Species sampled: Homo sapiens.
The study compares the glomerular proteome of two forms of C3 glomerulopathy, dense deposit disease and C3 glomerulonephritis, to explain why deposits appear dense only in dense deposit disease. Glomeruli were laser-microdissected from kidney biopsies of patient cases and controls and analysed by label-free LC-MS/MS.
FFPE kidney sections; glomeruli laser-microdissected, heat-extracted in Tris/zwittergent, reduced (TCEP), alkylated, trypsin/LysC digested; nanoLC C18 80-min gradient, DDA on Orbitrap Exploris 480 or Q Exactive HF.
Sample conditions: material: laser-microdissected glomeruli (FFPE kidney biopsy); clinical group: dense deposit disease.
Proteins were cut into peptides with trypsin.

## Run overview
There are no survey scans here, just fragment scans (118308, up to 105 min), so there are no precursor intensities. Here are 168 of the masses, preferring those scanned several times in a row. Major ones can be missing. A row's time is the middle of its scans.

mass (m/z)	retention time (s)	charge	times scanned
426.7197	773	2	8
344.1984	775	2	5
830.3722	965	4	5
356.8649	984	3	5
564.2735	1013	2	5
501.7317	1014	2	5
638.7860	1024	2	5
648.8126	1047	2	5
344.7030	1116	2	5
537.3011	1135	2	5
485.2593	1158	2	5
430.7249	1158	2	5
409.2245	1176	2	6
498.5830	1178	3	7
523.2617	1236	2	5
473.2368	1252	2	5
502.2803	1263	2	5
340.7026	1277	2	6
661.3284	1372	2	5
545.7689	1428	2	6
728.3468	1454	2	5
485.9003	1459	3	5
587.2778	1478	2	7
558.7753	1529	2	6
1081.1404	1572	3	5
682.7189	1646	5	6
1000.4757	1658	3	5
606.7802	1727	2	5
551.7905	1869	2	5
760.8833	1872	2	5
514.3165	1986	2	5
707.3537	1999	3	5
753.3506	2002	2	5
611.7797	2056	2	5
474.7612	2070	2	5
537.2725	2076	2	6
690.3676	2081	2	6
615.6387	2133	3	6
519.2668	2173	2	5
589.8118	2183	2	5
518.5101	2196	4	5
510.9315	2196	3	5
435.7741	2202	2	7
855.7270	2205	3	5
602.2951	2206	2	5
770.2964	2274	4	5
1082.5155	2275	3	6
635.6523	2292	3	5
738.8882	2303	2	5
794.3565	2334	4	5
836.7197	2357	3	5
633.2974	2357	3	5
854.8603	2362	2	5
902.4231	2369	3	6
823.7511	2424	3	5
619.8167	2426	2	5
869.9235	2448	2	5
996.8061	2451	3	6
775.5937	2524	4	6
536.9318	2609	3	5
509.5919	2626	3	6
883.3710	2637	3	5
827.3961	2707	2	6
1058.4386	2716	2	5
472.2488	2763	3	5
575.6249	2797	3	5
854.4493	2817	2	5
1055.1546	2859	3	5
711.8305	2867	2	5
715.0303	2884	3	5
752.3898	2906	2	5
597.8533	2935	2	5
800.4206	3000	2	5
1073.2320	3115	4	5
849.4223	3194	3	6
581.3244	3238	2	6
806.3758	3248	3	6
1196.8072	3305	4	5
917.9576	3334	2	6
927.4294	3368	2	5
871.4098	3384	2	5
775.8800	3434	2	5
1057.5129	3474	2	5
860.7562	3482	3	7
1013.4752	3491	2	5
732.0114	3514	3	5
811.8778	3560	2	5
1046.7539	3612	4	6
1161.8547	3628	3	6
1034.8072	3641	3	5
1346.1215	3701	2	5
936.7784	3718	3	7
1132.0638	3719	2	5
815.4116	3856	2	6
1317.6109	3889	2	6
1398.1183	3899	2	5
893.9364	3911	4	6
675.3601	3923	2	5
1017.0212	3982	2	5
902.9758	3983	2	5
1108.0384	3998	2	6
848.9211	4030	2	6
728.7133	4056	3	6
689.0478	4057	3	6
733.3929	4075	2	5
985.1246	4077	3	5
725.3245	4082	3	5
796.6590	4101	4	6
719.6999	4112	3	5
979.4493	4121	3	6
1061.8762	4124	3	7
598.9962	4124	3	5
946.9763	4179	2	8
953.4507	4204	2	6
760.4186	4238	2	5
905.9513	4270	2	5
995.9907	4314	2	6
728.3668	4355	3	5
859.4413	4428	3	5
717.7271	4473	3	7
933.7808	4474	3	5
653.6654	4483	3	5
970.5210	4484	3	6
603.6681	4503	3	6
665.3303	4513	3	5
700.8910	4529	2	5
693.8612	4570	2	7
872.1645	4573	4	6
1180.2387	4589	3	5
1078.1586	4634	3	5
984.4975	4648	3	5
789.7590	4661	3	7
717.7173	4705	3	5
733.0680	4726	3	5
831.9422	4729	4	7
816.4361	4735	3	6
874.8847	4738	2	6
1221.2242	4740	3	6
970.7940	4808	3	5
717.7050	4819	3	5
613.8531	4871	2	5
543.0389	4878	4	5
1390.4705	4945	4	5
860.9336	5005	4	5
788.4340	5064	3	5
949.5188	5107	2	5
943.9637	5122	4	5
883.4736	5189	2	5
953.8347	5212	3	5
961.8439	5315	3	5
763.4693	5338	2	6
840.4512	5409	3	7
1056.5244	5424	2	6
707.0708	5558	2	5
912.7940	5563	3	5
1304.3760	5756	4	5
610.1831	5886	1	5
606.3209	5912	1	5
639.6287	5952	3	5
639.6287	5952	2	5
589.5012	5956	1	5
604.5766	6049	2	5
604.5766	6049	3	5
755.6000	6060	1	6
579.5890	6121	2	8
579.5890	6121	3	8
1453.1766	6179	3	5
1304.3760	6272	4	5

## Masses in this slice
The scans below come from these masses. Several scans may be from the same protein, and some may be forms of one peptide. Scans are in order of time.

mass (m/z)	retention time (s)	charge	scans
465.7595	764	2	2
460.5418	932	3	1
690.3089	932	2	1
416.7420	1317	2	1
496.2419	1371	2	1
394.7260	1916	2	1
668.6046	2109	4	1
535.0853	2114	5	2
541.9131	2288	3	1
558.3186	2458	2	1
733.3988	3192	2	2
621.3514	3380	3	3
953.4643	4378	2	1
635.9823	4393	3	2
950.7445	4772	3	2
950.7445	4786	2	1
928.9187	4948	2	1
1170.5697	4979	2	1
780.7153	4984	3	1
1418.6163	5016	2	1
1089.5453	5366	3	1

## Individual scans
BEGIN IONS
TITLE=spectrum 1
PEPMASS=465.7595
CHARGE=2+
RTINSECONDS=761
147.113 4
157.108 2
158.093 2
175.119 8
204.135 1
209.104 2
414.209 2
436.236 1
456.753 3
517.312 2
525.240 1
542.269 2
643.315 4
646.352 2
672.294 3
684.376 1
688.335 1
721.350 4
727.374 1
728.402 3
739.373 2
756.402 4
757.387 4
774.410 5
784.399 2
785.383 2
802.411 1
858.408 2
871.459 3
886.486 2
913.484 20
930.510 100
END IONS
Top hit: RQEQTLR
Probability: 0.99
Also possible: -
Assignments:
m/z 930.51: prec
m/z 175.12: y(1)
m/z 774.41: y(6)
m/z 643.32: b(5)
m/z 757.39: y(6)-NH3
m/z 756.40: b(6)
m/z 728.40: a(6)
m/z 456.75: prec-H2O(2+)
m/z 542.27: b(4)
m/z 646.35: y(5)
m/z 158.09: y(1)-NH3
m/z 414.21: b(3)
m/z 157.11: y(1)-H2O
m/z 739.37: b(6)-NH3
m/z 517.31: y(4)
m/z 525.24: b(4)-NH3

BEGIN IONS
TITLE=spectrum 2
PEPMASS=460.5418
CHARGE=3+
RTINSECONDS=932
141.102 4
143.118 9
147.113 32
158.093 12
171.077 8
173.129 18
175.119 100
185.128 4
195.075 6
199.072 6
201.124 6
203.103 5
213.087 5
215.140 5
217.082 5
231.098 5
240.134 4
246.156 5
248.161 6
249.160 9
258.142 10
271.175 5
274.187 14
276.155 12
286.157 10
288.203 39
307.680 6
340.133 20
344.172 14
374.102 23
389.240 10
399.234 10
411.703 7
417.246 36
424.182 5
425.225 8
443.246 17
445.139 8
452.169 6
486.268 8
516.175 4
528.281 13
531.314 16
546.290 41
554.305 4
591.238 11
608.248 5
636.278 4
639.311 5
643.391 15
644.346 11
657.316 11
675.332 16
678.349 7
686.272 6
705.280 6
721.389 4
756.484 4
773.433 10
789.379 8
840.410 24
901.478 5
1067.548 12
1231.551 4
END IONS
Top hit: MKDTDNEEEIR
Probability: 0.99
Also possible: -
Assignments:
m/z 175.12: y(1)
m/z 546.29: y(4)
m/z 288.20: y(2)
m/z 417.25: y(3)
m/z 675.33: y(5)
m/z 528.28: y(4)-H2O
m/z 158.09: y(1)-NH3
m/z 657.32: y(5)-H2O
m/z 591.24: b(5)
m/z 399.23: y(3)-H2O
m/z 789.38: y(6)
m/z 705.28: b(6)
m/z 199.07: internal DT-H2O
m/z 271.18: y(2)-NH3
m/z 217.08: internal DT
m/z 1231.55: y(10)-NH3

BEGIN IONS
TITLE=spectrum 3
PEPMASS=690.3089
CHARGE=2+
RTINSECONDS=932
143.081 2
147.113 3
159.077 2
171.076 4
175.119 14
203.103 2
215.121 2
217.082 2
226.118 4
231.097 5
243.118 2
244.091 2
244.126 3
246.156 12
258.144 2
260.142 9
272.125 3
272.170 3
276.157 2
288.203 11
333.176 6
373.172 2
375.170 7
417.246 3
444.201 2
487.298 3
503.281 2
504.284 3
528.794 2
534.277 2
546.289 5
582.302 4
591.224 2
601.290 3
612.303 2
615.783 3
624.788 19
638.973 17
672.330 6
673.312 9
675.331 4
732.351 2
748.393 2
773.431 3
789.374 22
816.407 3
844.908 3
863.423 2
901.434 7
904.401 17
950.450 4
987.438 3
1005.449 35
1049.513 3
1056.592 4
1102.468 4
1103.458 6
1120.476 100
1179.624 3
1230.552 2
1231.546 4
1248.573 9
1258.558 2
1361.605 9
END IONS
The same neutral mass as scan 2, at another charge and at about the same time. Recurring here: that scan's y(1), y(2), y(3), y(4), y(5) and y(6).
Top hit: MKDTDNEEEIR
Probability: 0.99
Also possible: -
Assignments:
m/z 1120.48: y(9)
m/z 1005.45: y(8)
m/z 789.37: y(6)
m/z 624.79: y(10)(2+)
m/z 904.40: y(7)
m/z 175.12: y(1)
m/z 288.20: y(2)
m/z 260.14: b(2)
m/z 1248.57: y(10)
m/z 375.17: b(3)
m/z 1103.46: y(9)-NH3
m/z 546.29: y(4)
m/z 1102.47: y(9)-H2O
m/z 1231.55: y(10)-NH3
m/z 675.33: y(5)
m/z 417.25: y(3)
m/z 987.44: y(8)-H2O
m/z 615.78: y(10)-H2O(2+)
m/z 217.08: internal DT
m/z 243.12: b(2)-NH3
m/z 1230.55: y(10)-H2O
m/z 244.09: internal NE

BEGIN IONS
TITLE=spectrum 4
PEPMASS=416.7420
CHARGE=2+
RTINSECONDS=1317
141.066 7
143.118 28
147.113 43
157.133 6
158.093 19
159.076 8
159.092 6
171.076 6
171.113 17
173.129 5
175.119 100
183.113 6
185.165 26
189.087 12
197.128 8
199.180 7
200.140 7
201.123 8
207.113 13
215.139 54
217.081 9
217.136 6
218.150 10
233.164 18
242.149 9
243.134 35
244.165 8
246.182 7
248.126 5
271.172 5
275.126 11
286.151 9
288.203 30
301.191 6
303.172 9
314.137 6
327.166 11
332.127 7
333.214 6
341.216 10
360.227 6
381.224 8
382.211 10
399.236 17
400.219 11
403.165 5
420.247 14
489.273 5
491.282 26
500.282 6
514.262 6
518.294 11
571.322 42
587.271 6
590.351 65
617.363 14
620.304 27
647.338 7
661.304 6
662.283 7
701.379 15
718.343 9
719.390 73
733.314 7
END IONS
Top hit: IEVASSVK
Probability: 0.99
Also possible: -
Assignments:
m/z 719.39: y(7)
m/z 590.35: y(6)
m/z 215.14: a(2)
m/z 147.11: y(1)
m/z 243.13: b(2)
m/z 491.28: y(5)
m/z 701.38: y(7)-H2O
m/z 420.25: y(4)
m/z 246.18: y(2)
m/z 333.21: y(3)

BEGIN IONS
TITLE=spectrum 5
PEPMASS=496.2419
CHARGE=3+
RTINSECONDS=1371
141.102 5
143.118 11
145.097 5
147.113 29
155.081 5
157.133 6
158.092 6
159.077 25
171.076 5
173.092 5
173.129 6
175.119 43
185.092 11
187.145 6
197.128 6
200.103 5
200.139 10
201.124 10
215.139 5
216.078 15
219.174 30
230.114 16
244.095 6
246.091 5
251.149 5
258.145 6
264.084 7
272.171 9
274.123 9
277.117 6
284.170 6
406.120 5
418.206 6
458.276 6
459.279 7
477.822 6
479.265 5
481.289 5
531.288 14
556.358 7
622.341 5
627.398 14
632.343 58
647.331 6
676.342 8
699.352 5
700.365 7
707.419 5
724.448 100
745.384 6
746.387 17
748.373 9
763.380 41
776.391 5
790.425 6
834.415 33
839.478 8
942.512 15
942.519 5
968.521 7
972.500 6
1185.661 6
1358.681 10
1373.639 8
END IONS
Top hit: IC[Carbamidomethyl]MNEDPAK[Formyl]RPK
Probability: 0.90
Also possible: -
Assignments:
m/z 724.45: y(6)
m/z 147.11: y(1)
m/z 627.40: y(5)
m/z 274.12: b(2)
m/z 839.48: y(7)
m/z 1373.64: y(11)
m/z 556.36: y(4)
m/z 968.52: y(8)
m/z 406.12: internal C[Carbamidomethyl]MN
m/z 707.42: y(6)-NH3
m/z 481.29: internal PAK[Formyl]R

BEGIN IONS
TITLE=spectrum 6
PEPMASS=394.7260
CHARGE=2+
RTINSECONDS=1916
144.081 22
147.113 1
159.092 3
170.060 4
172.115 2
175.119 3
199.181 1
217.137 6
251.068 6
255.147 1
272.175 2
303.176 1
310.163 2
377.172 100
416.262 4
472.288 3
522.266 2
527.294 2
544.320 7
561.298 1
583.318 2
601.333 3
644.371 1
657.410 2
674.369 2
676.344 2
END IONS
Top hit: MLQLAGR
Probability: 0.90
Also possible: -
Assignments:
m/z 544.32: y(5)
m/z 217.14: a(2)
m/z 416.26: y(4)
m/z 175.12: y(1)
m/z 657.41: y(6)
m/z 527.29: y(5)-NH3
m/z 303.18: y(3)

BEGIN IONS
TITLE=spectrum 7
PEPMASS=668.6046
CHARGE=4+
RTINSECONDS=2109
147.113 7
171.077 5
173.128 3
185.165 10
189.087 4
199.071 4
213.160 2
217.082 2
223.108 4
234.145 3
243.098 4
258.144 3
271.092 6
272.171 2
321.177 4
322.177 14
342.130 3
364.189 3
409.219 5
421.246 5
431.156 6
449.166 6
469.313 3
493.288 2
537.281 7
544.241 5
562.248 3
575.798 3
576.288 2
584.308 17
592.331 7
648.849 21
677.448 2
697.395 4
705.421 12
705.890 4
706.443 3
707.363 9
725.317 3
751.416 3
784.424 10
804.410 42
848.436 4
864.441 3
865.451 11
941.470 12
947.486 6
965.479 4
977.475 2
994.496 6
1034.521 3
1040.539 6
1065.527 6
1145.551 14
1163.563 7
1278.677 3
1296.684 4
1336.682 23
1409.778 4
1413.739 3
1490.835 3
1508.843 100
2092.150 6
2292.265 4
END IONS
Top hit: no peptide assigned

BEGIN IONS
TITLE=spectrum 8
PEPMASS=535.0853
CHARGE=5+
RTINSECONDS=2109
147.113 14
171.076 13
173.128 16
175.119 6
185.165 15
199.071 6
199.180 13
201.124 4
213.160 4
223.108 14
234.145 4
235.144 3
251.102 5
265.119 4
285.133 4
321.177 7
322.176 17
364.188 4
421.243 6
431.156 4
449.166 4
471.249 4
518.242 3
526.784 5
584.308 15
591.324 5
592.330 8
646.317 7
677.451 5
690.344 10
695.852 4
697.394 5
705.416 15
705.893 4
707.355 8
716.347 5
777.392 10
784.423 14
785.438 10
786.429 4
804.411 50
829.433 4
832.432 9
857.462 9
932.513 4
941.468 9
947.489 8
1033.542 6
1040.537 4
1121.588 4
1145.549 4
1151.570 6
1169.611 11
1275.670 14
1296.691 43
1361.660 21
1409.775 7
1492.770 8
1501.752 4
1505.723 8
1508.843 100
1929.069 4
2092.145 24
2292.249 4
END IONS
Top hit: no confident match

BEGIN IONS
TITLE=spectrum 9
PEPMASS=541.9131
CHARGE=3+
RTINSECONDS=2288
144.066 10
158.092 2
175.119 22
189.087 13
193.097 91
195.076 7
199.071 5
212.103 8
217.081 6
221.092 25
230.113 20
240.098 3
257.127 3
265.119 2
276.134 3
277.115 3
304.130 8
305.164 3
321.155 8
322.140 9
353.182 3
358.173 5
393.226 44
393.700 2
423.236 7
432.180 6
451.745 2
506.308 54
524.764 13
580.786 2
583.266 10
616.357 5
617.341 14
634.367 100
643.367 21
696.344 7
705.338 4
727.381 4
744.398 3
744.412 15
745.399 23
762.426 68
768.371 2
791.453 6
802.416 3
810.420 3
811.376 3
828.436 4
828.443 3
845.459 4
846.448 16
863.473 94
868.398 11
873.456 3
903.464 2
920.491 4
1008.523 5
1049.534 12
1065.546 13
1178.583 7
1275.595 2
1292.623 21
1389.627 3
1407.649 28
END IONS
Top hit: DTDNEEEIREAFR
Probability: 0.99
Also possible: -
Assignments:
m/z 393.23: y(3)
m/z 1407.65: y(11)
m/z 175.12: y(1)
m/z 1292.62: y(10)
m/z 189.09: a(2)
m/z 1049.53: y(8)
m/z 1178.58: y(9)
m/z 217.08: b(2)
m/z 791.45: y(6)
m/z 199.07: b(2)-H2O
m/z 920.49: y(7)
m/z 1389.63: y(11)-H2O
m/z 305.16: y(2)-NH3
m/z 1275.60: y(10)-NH3
m/z 158.09: y(1)-NH3
m/z 451.75: y(7)-H2O(2+)
m/z 903.46: y(7)-NH3
m/z 580.79: y(9)-H2O(2+)
Probably co-isolated: GYTQQLAFR (2+, m/z 542.28): b(2) 221.09, b(3) 322.14, y(4) 506.31, y(5) 634.37, y(6) 762.43, y(7) 863.47

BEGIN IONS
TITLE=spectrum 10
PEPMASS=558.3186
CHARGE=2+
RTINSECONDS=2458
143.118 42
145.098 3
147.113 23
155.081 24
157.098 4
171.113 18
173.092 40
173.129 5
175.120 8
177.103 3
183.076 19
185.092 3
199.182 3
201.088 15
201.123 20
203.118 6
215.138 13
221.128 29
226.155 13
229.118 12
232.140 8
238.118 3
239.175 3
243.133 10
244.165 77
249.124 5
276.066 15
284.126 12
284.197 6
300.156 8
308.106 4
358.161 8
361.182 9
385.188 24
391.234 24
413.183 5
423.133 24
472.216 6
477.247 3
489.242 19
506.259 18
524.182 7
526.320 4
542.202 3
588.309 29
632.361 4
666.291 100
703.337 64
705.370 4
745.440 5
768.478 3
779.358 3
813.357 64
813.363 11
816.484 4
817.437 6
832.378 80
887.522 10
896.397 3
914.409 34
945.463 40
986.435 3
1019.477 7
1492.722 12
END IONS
Top hit: DLAALEDK[Methyl]VK
Probability: 0.30
Also possible: -
Assignments:
m/z 147.11: y(1)
m/z 201.12: a(2)
m/z 229.12: b(2)
m/z 887.52: y(8)
m/z 300.16: b(3)
m/z 745.44: y(6)
m/z 816.48: y(7)
m/z 632.36: y(5)

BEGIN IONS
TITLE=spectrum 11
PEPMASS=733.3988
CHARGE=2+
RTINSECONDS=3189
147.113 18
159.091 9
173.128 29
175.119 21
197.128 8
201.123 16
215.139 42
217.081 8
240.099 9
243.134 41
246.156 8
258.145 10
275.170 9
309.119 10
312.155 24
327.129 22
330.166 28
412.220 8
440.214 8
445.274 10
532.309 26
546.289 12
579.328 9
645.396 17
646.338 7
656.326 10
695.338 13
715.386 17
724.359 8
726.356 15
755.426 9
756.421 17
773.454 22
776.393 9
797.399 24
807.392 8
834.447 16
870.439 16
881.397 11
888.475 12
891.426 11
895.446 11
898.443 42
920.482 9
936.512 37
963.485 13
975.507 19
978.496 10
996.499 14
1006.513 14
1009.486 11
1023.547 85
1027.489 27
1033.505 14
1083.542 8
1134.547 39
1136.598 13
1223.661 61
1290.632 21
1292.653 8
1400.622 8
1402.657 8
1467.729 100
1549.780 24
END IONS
Top hit: LESLSYQLSGLQK
Probability: 0.99
Also possible: -
Assignments:
m/z 1023.55: y(9)
m/z 1223.66: y(11)
m/z 215.14: a(2)
m/z 243.13: b(2)
m/z 936.51: y(8)
m/z 330.17: b(3)
m/z 532.31: y(5)
m/z 312.16: b(3)-H2O
m/z 773.45: y(7)
m/z 147.11: y(1)
m/z 645.40: y(6)
m/z 756.42: y(7)-NH3
m/z 1006.51: y(9)-NH3
m/z 445.27: y(4)
m/z 258.15: y(2)-NH3
m/z 275.17: y(2)
Probably co-isolated: VPVAVQGEDTVQSLTQGDGVAK (3+, m/z 733.38): b(2) 197.13, y(6) 546.29, y(9) 888.48, b(9) 895.45, y(10) 975.51, b(10) 996.50

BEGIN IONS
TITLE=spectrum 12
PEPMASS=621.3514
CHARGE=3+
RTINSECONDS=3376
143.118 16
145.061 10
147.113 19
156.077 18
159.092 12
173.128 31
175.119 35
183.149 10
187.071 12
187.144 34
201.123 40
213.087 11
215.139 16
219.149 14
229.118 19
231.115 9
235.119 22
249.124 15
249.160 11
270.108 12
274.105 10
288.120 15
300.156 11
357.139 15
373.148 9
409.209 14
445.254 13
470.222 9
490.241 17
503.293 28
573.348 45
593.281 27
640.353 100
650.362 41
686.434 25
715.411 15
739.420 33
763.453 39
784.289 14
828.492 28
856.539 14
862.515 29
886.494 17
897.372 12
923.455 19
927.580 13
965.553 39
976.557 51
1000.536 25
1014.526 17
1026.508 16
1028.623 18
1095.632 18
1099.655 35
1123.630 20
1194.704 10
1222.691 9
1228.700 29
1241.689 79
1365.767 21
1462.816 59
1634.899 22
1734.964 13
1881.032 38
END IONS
Top hit: APIRPDIVNFVHTNLR
Probability: 0.99
Also possible: -
Assignments:
m/z 640.35: y(5)
m/z 976.56: b(9)
m/z 650.36: b(6)
m/z 763.45: b(7)
m/z 175.12: y(1)
m/z 739.42: y(6)
m/z 862.52: b(8)
m/z 503.29: y(4)
m/z 1000.54: y(8)
m/z 1123.63: b(10)
m/z 1095.63: a(10)
m/z 886.49: y(7)
m/z 1194.70: a(11)
m/z 1222.69: b(11)

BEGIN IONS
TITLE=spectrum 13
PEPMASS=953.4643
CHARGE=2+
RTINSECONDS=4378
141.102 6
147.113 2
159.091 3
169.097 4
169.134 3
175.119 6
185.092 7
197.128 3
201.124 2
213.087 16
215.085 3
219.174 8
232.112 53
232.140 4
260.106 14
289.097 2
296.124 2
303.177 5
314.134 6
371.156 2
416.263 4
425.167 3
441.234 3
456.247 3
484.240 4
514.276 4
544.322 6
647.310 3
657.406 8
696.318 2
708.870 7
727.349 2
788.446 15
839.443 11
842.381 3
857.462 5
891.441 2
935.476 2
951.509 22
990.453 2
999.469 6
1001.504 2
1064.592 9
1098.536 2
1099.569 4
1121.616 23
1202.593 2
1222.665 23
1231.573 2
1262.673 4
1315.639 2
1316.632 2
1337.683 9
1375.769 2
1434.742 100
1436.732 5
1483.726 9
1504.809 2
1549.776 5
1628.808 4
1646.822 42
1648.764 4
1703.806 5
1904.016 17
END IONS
Against scan 6, the neutral mass is about 1117.48 Da heavier. Recurring here: scan 6's y(1), y(3), y(4), y(5) and y(6).
Top hit: C[Carbamidomethyl]VPDPDTGLYMLQLAGR
Probability: 0.99
Also possible: -
Assignments:
m/z 1434.74: y(13)
m/z 232.11: a(2)
m/z 1646.82: y(15)
m/z 1121.62: y(10)
m/z 1222.67: y(11)
m/z 951.51: y(8)
m/z 213.09: internal PD
m/z 788.45: y(7)
m/z 260.11: b(2)
m/z 1337.68: y(12)
m/z 1064.59: y(9)
m/z 657.41: y(6)
m/z 185.09: internal PD-CO
m/z 708.87: y(13)-H2O(2+)
m/z 544.32: y(5)
m/z 175.12: y(1)
m/z 314.13: internal PDT
m/z 1549.78: y(14)
m/z 303.18: y(3)
m/z 1628.81: y(15)-H2O
m/z 232.14: y(2)
m/z 416.26: y(4)
m/z 484.24: internal PDTGL
m/z 169.13: internal VP-CO
m/z 197.13: internal VP
m/z 425.17: internal PDPD
m/z 371.16: internal PDTG
m/z 296.12: internal PDT-H2O

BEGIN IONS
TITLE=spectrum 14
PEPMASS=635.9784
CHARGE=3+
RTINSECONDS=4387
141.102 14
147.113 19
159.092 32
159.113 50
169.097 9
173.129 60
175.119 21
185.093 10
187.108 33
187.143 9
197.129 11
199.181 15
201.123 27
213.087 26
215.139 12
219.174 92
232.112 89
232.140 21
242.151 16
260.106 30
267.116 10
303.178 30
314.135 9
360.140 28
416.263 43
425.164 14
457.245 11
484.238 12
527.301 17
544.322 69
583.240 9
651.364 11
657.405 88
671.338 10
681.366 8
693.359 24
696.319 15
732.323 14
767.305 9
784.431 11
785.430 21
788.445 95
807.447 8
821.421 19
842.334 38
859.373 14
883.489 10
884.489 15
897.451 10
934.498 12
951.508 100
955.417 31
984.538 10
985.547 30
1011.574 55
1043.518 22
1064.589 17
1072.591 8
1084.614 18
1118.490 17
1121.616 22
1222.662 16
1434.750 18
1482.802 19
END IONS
The same neutral mass as scan 13, in a different charge state and at about the same time. The peaks in common include that scan's y(5), y(6), y(7), y(8), y(9), y(10), y(11) and y(13).
Top hit: C[Carbamidomethyl]VPDPDTGLYMLQLAGR
Probability: 0.99
Also possible: -
Assignments:
m/z 951.51: y(8)
m/z 788.45: y(7)
m/z 232.11: a(2)
m/z 657.41: y(6)
m/z 544.32: y(5)
m/z 416.26: y(4)
m/z 842.33: b(8)
m/z 955.42: b(9)
m/z 303.18: y(3)
m/z 260.11: b(2)
m/z 213.09: internal PD
m/z 1121.62: y(10)
m/z 232.14: y(2)
m/z 175.12: y(1)
m/z 1434.75: y(13)
m/z 1118.49: b(10)
m/z 1064.59: y(9)
m/z 242.15: internal LQ
m/z 1222.66: y(11)
m/z 425.16: internal PDPD
m/z 484.24: internal PDTGL
m/z 197.13: internal VP
m/z 185.09: internal PD-CO
m/z 583.24: internal PDPDTG
m/z 314.14: internal PDT
m/z 767.31: b(7)-H2O
Probably co-isolated: SVVTVIDVFYK (2+, m/z 635.36): y(1) 147.11, b(2) 187.11, y(3) 457.25, y(5) 671.34, y(7) 883.49, y(8) 984.54

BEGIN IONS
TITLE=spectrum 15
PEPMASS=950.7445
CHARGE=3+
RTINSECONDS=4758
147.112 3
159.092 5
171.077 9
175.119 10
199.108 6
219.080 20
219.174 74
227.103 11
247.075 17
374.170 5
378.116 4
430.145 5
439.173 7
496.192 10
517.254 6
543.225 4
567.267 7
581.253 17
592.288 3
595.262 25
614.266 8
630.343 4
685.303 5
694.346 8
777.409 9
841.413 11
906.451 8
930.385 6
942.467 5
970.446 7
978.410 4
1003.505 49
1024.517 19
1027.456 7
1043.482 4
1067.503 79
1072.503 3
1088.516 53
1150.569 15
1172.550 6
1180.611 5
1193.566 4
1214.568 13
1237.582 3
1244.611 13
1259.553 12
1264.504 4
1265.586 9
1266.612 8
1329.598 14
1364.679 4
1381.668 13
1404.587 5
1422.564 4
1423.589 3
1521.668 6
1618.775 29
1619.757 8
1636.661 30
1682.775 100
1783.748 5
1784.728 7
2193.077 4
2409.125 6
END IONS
Top hit: DMMSEIDRDGNGTVDFPEFLGM[Oxidation]MAR
Probability: 0.55
Also possible: DMMSEIDRDGNGTVDFPEFLGMM[Oxidation]AR [0.40]
Assignments for the first candidate:
m/z 1682.78: y(15)-H2O
m/z 1067.50: y(9)
m/z 1003.51: y(9)-CH4SO
m/z 1636.66: b(15)
m/z 219.08: a(2)
m/z 247.08: b(2)
m/z 581.25: y(5)
m/z 1150.57: y(10)-CH4SO
m/z 1329.60: y(11)
m/z 1214.57: y(10)
m/z 227.10: internal PE
m/z 841.41: y(7)
m/z 175.12: y(1)
m/z 777.41: y(7)-CH4SO
m/z 906.45: y(8)-CH4SO
m/z 694.35: y(6)
m/z 970.45: y(8)
m/z 517.25: y(5)-CH4SO
m/z 2409.13: y(22)-CH4SO
m/z 199.11: internal PE-CO
m/z 374.17: internal FPE
m/z 1783.75: b(16)
m/z 378.12: b(3)
m/z 1422.56: b(13)
m/z 630.34: y(6)-CH4SO
m/z 1264.50: b(11)
m/z 978.41: b(8)

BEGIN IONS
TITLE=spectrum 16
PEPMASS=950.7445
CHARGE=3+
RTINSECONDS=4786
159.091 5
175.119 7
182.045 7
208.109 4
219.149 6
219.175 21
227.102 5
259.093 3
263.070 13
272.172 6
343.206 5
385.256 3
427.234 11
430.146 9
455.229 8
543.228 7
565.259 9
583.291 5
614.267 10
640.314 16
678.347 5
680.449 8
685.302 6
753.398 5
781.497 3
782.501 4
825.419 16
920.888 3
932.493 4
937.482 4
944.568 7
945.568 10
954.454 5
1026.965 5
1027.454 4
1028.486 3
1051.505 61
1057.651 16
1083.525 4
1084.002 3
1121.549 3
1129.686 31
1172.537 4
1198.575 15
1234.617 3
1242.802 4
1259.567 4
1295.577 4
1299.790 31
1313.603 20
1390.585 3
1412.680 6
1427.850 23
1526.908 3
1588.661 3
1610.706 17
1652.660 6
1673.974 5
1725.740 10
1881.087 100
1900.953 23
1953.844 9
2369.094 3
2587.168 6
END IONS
Top hit: DM[Oxidation]MSEIDRDGNGTVDFPEFLGMMAR
Probability: 0.90
Also possible: -
Assignments:
m/z 1051.51: y(9)
m/z 1313.60: y(11)
m/z 825.42: y(7)
m/z 1198.58: y(10)
m/z 263.07: b(2)
m/z 565.26: y(5)
m/z 175.12: y(1)
m/z 1412.68: y(12)
m/z 1652.66: b(15)
m/z 954.45: y(8)
m/z 678.35: y(6)
m/z 1588.66: b(15)-CH4SO

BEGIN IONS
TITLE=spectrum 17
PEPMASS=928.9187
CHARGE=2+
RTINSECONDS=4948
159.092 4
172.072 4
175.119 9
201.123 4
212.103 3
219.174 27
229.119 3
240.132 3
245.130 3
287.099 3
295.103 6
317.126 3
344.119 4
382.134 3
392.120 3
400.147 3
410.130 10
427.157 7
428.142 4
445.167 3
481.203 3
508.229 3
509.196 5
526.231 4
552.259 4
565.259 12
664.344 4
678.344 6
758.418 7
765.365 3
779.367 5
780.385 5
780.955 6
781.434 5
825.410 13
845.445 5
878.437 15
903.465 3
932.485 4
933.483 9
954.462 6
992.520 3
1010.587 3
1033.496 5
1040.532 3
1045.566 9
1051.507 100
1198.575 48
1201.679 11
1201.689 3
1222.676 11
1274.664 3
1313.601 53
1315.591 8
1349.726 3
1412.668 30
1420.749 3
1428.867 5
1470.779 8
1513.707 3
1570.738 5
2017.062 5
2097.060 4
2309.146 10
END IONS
Against scan 16, this peptide measures about 993.39 Da lighter. Shared peaks include that scan's y(5), y(6), y(7), y(8), y(9), y(10), y(11) and y(12).
Top hit: DGNGTVDFPEFLGMMAR
Probability: 0.99
Also possible: -
Assignments:
m/z 1051.51: y(9)
m/z 1313.60: y(11)
m/z 1198.58: y(10)
m/z 1412.67: y(12)
m/z 825.41: y(7)
m/z 565.26: y(5)
m/z 175.12: y(1)
m/z 427.16: b(5)-H2O
m/z 954.46: y(8)
m/z 678.34: y(6)
m/z 1033.50: y(9)-H2O
m/z 1570.74: y(14)
m/z 428.14: b(5)-NH3
m/z 172.07: internal GN
m/z 344.12: b(4)
m/z 201.12: internal TV
m/z 1513.71: y(13)
m/z 445.17: b(5)
m/z 287.10: b(3)
m/z 245.13: internal FP

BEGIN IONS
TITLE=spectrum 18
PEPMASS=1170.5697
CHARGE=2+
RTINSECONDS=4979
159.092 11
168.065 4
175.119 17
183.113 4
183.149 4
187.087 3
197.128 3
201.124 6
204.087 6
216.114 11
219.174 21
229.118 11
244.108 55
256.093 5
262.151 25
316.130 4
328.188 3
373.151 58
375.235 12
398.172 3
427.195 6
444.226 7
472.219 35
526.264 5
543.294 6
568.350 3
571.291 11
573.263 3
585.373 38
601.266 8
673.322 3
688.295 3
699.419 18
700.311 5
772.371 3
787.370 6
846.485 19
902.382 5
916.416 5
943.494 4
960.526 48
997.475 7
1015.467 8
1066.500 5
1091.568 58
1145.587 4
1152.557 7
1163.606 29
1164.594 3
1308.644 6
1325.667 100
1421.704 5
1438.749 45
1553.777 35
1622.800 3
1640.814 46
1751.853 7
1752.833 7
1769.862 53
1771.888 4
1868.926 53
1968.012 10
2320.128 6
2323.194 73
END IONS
Top hit: GWEVVESDLYAMNFNPIISR
Probability: 0.99
Also possible: -
Assignments:
m/z 1325.67: y(11)
m/z 1091.57: y(9)
m/z 373.15: b(3)
m/z 244.11: b(2)
m/z 1769.86: y(15)
m/z 1868.93: y(16)
m/z 960.53: y(8)
m/z 1640.81: y(14)
m/z 1438.75: y(12)
m/z 585.37: y(5)
m/z 472.22: b(4)
m/z 1553.78: y(13)
m/z 262.15: y(2)
m/z 846.49: y(7)
m/z 699.42: y(6)
m/z 175.12: y(1)
m/z 375.24: y(3)
m/z 159.09: W immonium
m/z 216.11: a(2)
m/z 571.29: b(5)
m/z 229.12: internal EV
m/z 1015.47: b(9)
m/z 1751.85: y(15)-H2O
m/z 444.23: a(4)
m/z 1752.83: y(15)-NH3
m/z 543.29: a(5)
m/z 1308.64: y(11)-NH3
m/z 787.37: b(7)
m/z 201.12: internal IS
m/z 902.38: b(8)
m/z 1145.59: y(10)-NH3
m/z 316.13: internal WE
m/z 943.49: y(8)-NH3
m/z 183.11: internal IS-H2O
m/z 1622.80: y(14)-H2O
m/z 328.19: internal EVV
m/z 568.35: y(5)-NH3

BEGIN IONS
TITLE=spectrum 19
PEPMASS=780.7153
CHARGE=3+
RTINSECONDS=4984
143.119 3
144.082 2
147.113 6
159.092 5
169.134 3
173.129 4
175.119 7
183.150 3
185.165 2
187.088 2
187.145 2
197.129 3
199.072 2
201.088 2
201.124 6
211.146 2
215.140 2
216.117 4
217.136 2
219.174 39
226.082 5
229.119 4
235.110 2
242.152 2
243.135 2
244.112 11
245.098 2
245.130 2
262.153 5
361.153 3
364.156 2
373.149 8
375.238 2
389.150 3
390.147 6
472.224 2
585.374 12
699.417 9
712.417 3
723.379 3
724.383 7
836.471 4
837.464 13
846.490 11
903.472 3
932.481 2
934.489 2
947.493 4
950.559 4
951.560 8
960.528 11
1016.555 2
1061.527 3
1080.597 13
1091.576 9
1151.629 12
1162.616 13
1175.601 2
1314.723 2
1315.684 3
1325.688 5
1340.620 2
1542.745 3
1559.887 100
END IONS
Same neutral mass as scan 18, in a different charge state and at about the same time. Recurring here: that scan's y(2), y(3), y(5), y(6), y(7), y(8), y(9) and y(11).
Top hit: GWEVVESDLYAMNFNPIISR
Probability: 0.99
Also possible: -
Assignments:
m/z 1162.62: y(10)
m/z 585.37: y(5)
m/z 244.11: b(2)
m/z 960.53: y(8)
m/z 846.49: y(7)
m/z 1091.58: y(9)
m/z 699.42: y(6)
m/z 373.15: b(3)
m/z 175.12: y(1)
m/z 159.09: W immonium
m/z 262.15: y(2)
m/z 1325.69: y(11)
m/z 216.12: a(2)
m/z 472.22: b(4)
m/z 245.13: y(2)-NH3
m/z 375.24: y(3)

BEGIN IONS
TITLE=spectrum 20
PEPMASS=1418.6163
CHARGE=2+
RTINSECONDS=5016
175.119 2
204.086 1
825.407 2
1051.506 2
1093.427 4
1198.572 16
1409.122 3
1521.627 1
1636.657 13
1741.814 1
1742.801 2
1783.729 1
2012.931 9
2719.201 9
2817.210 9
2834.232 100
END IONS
Top hit: DMMSEIDRDGNGTVDFPEFLGMMAR via the M+2 peak
Probability: 0.90
Also possible: -
Assignments:
m/z 2834.23: prec
m/z 1198.57: y(10)
m/z 1636.66: b(15)
m/z 2012.93: y(18)
m/z 2719.20: y(24)
m/z 1093.43: b(9)
m/z 825.41: y(7)
m/z 1051.51: y(9)
m/z 175.12: y(1)
m/z 1783.73: b(16)
m/z 1741.81: y(16)
m/z 1521.63: b(14)

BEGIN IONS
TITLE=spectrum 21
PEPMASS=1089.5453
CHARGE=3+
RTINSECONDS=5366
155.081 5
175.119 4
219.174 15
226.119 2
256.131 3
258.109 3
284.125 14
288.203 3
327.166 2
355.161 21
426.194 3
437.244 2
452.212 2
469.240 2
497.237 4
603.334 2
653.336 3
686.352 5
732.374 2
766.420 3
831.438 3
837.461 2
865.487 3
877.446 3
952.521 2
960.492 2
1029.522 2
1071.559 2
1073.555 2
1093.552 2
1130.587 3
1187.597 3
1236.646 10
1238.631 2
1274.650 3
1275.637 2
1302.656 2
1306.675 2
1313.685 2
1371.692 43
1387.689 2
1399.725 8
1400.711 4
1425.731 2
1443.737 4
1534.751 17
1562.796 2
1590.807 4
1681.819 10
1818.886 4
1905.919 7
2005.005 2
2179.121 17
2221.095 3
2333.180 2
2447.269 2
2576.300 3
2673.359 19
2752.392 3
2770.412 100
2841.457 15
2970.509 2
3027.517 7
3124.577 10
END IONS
Top hit: AAPGEAPPELLCLVSHFYPSGGLEVEWELR
Probability: 0.99
Also possible: -
Assignments:
m/z 2770.41: y(24)
m/z 1371.69: y(12)
m/z 355.16: internal APGE
m/z 2673.36: y(23)
m/z 1534.75: y(13)
m/z 2841.46: y(25)
m/z 284.13: internal PGE
m/z 1681.82: y(14)
m/z 3124.58: y(28)
m/z 3027.52: y(27)
m/z 1905.92: y(16)
m/z 155.08: internal PG
m/z 686.35: y(12)(2+)
m/z 1818.89: y(15)
m/z 497.24: b(6)
m/z 175.12: y(1)
m/z 2752.39: y(24)-H2O
m/z 426.19: b(5)
m/z 2576.30: y(22)
m/z 1130.59: y(9)
m/z 258.11: internal GEA
m/z 653.34: internal PPELLC
m/z 831.44: y(6)
m/z 2221.10: y(19)
m/z 1187.60: y(10)
m/z 288.20: y(2)
m/z 1274.65: y(11)
m/z 603.33: y(4)
m/z 960.49: y(7)
m/z 2447.27: y(21)
m/z 469.24: a(6)
m/z 2970.51: y(26)
m/z 2005.01: y(17)
m/z 1073.56: y(8)
m/z 1562.80: y(28)(2+)
m/z 732.37: y(5)
m/z 437.24: internal PPEL
m/z 226.12: internal APG

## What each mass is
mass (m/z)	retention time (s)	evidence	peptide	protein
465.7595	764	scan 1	RQEQTLR	EPPK1
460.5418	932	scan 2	MKDTDNEEEIR	CALML3
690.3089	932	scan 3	MKDTDNEEEIR	CALML3
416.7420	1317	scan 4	IEVASSVK	ATP2A2
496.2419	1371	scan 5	IC[Carbamidomethyl]MNEDPAK[Formyl]RPK	ILK
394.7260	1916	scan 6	MLQLAGR	EPPK1
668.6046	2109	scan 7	unlabelled	-
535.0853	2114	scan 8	unlabelled	-
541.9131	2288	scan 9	DTDNEEEIREAFR	CALML3
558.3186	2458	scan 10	DLAALEDK[Methyl]VK (only a guess)	SPTAN1, if the peptide is right
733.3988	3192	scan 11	LESLSYQLSGLQK	LMNB2
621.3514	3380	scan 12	APIRPDIVNFVHTNLR	RPL4
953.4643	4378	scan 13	C[Carbamidomethyl]VPDPDTGLYMLQLAGR	EPPK1
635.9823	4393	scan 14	C[Carbamidomethyl]VPDPDTGLYMLQLAGR	EPPK1
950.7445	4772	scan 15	DMMSEIDRDGNGTVDFPEFLGM[Oxidation]MAR (site uncertain)	CALML3
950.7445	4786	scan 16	DM[Oxidation]MSEIDRDGNGTVDFPEFLGMMAR	CALML3
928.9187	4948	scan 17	DGNGTVDFPEFLGMMAR	CALML3
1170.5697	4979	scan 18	GWEVVESDLYAMNFNPIISR	NQO1
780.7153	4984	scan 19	GWEVVESDLYAMNFNPIISR	NQO1
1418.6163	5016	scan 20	DMMSEIDRDGNGTVDFPEFLGMMAR via the M+2 peak	CALML3
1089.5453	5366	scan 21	AAPGEAPPELLCLVSHFYPSGGLEVEWELR	TAPBP

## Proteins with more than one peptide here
- Scans 1, 6, 13 and 14: 3 peptides of Epiplakin (EPPK1, P58107). These scans cover residues 2404-2420 and 2635-2641 of its 5088 residues.
- Scans 2, 3, 9, 15, 16, 17 and 20: 4 peptides of Calmodulin-like protein 3 (CALML3, P27482). These scans cover residues 51-75 and 77-91 of its 149 residues.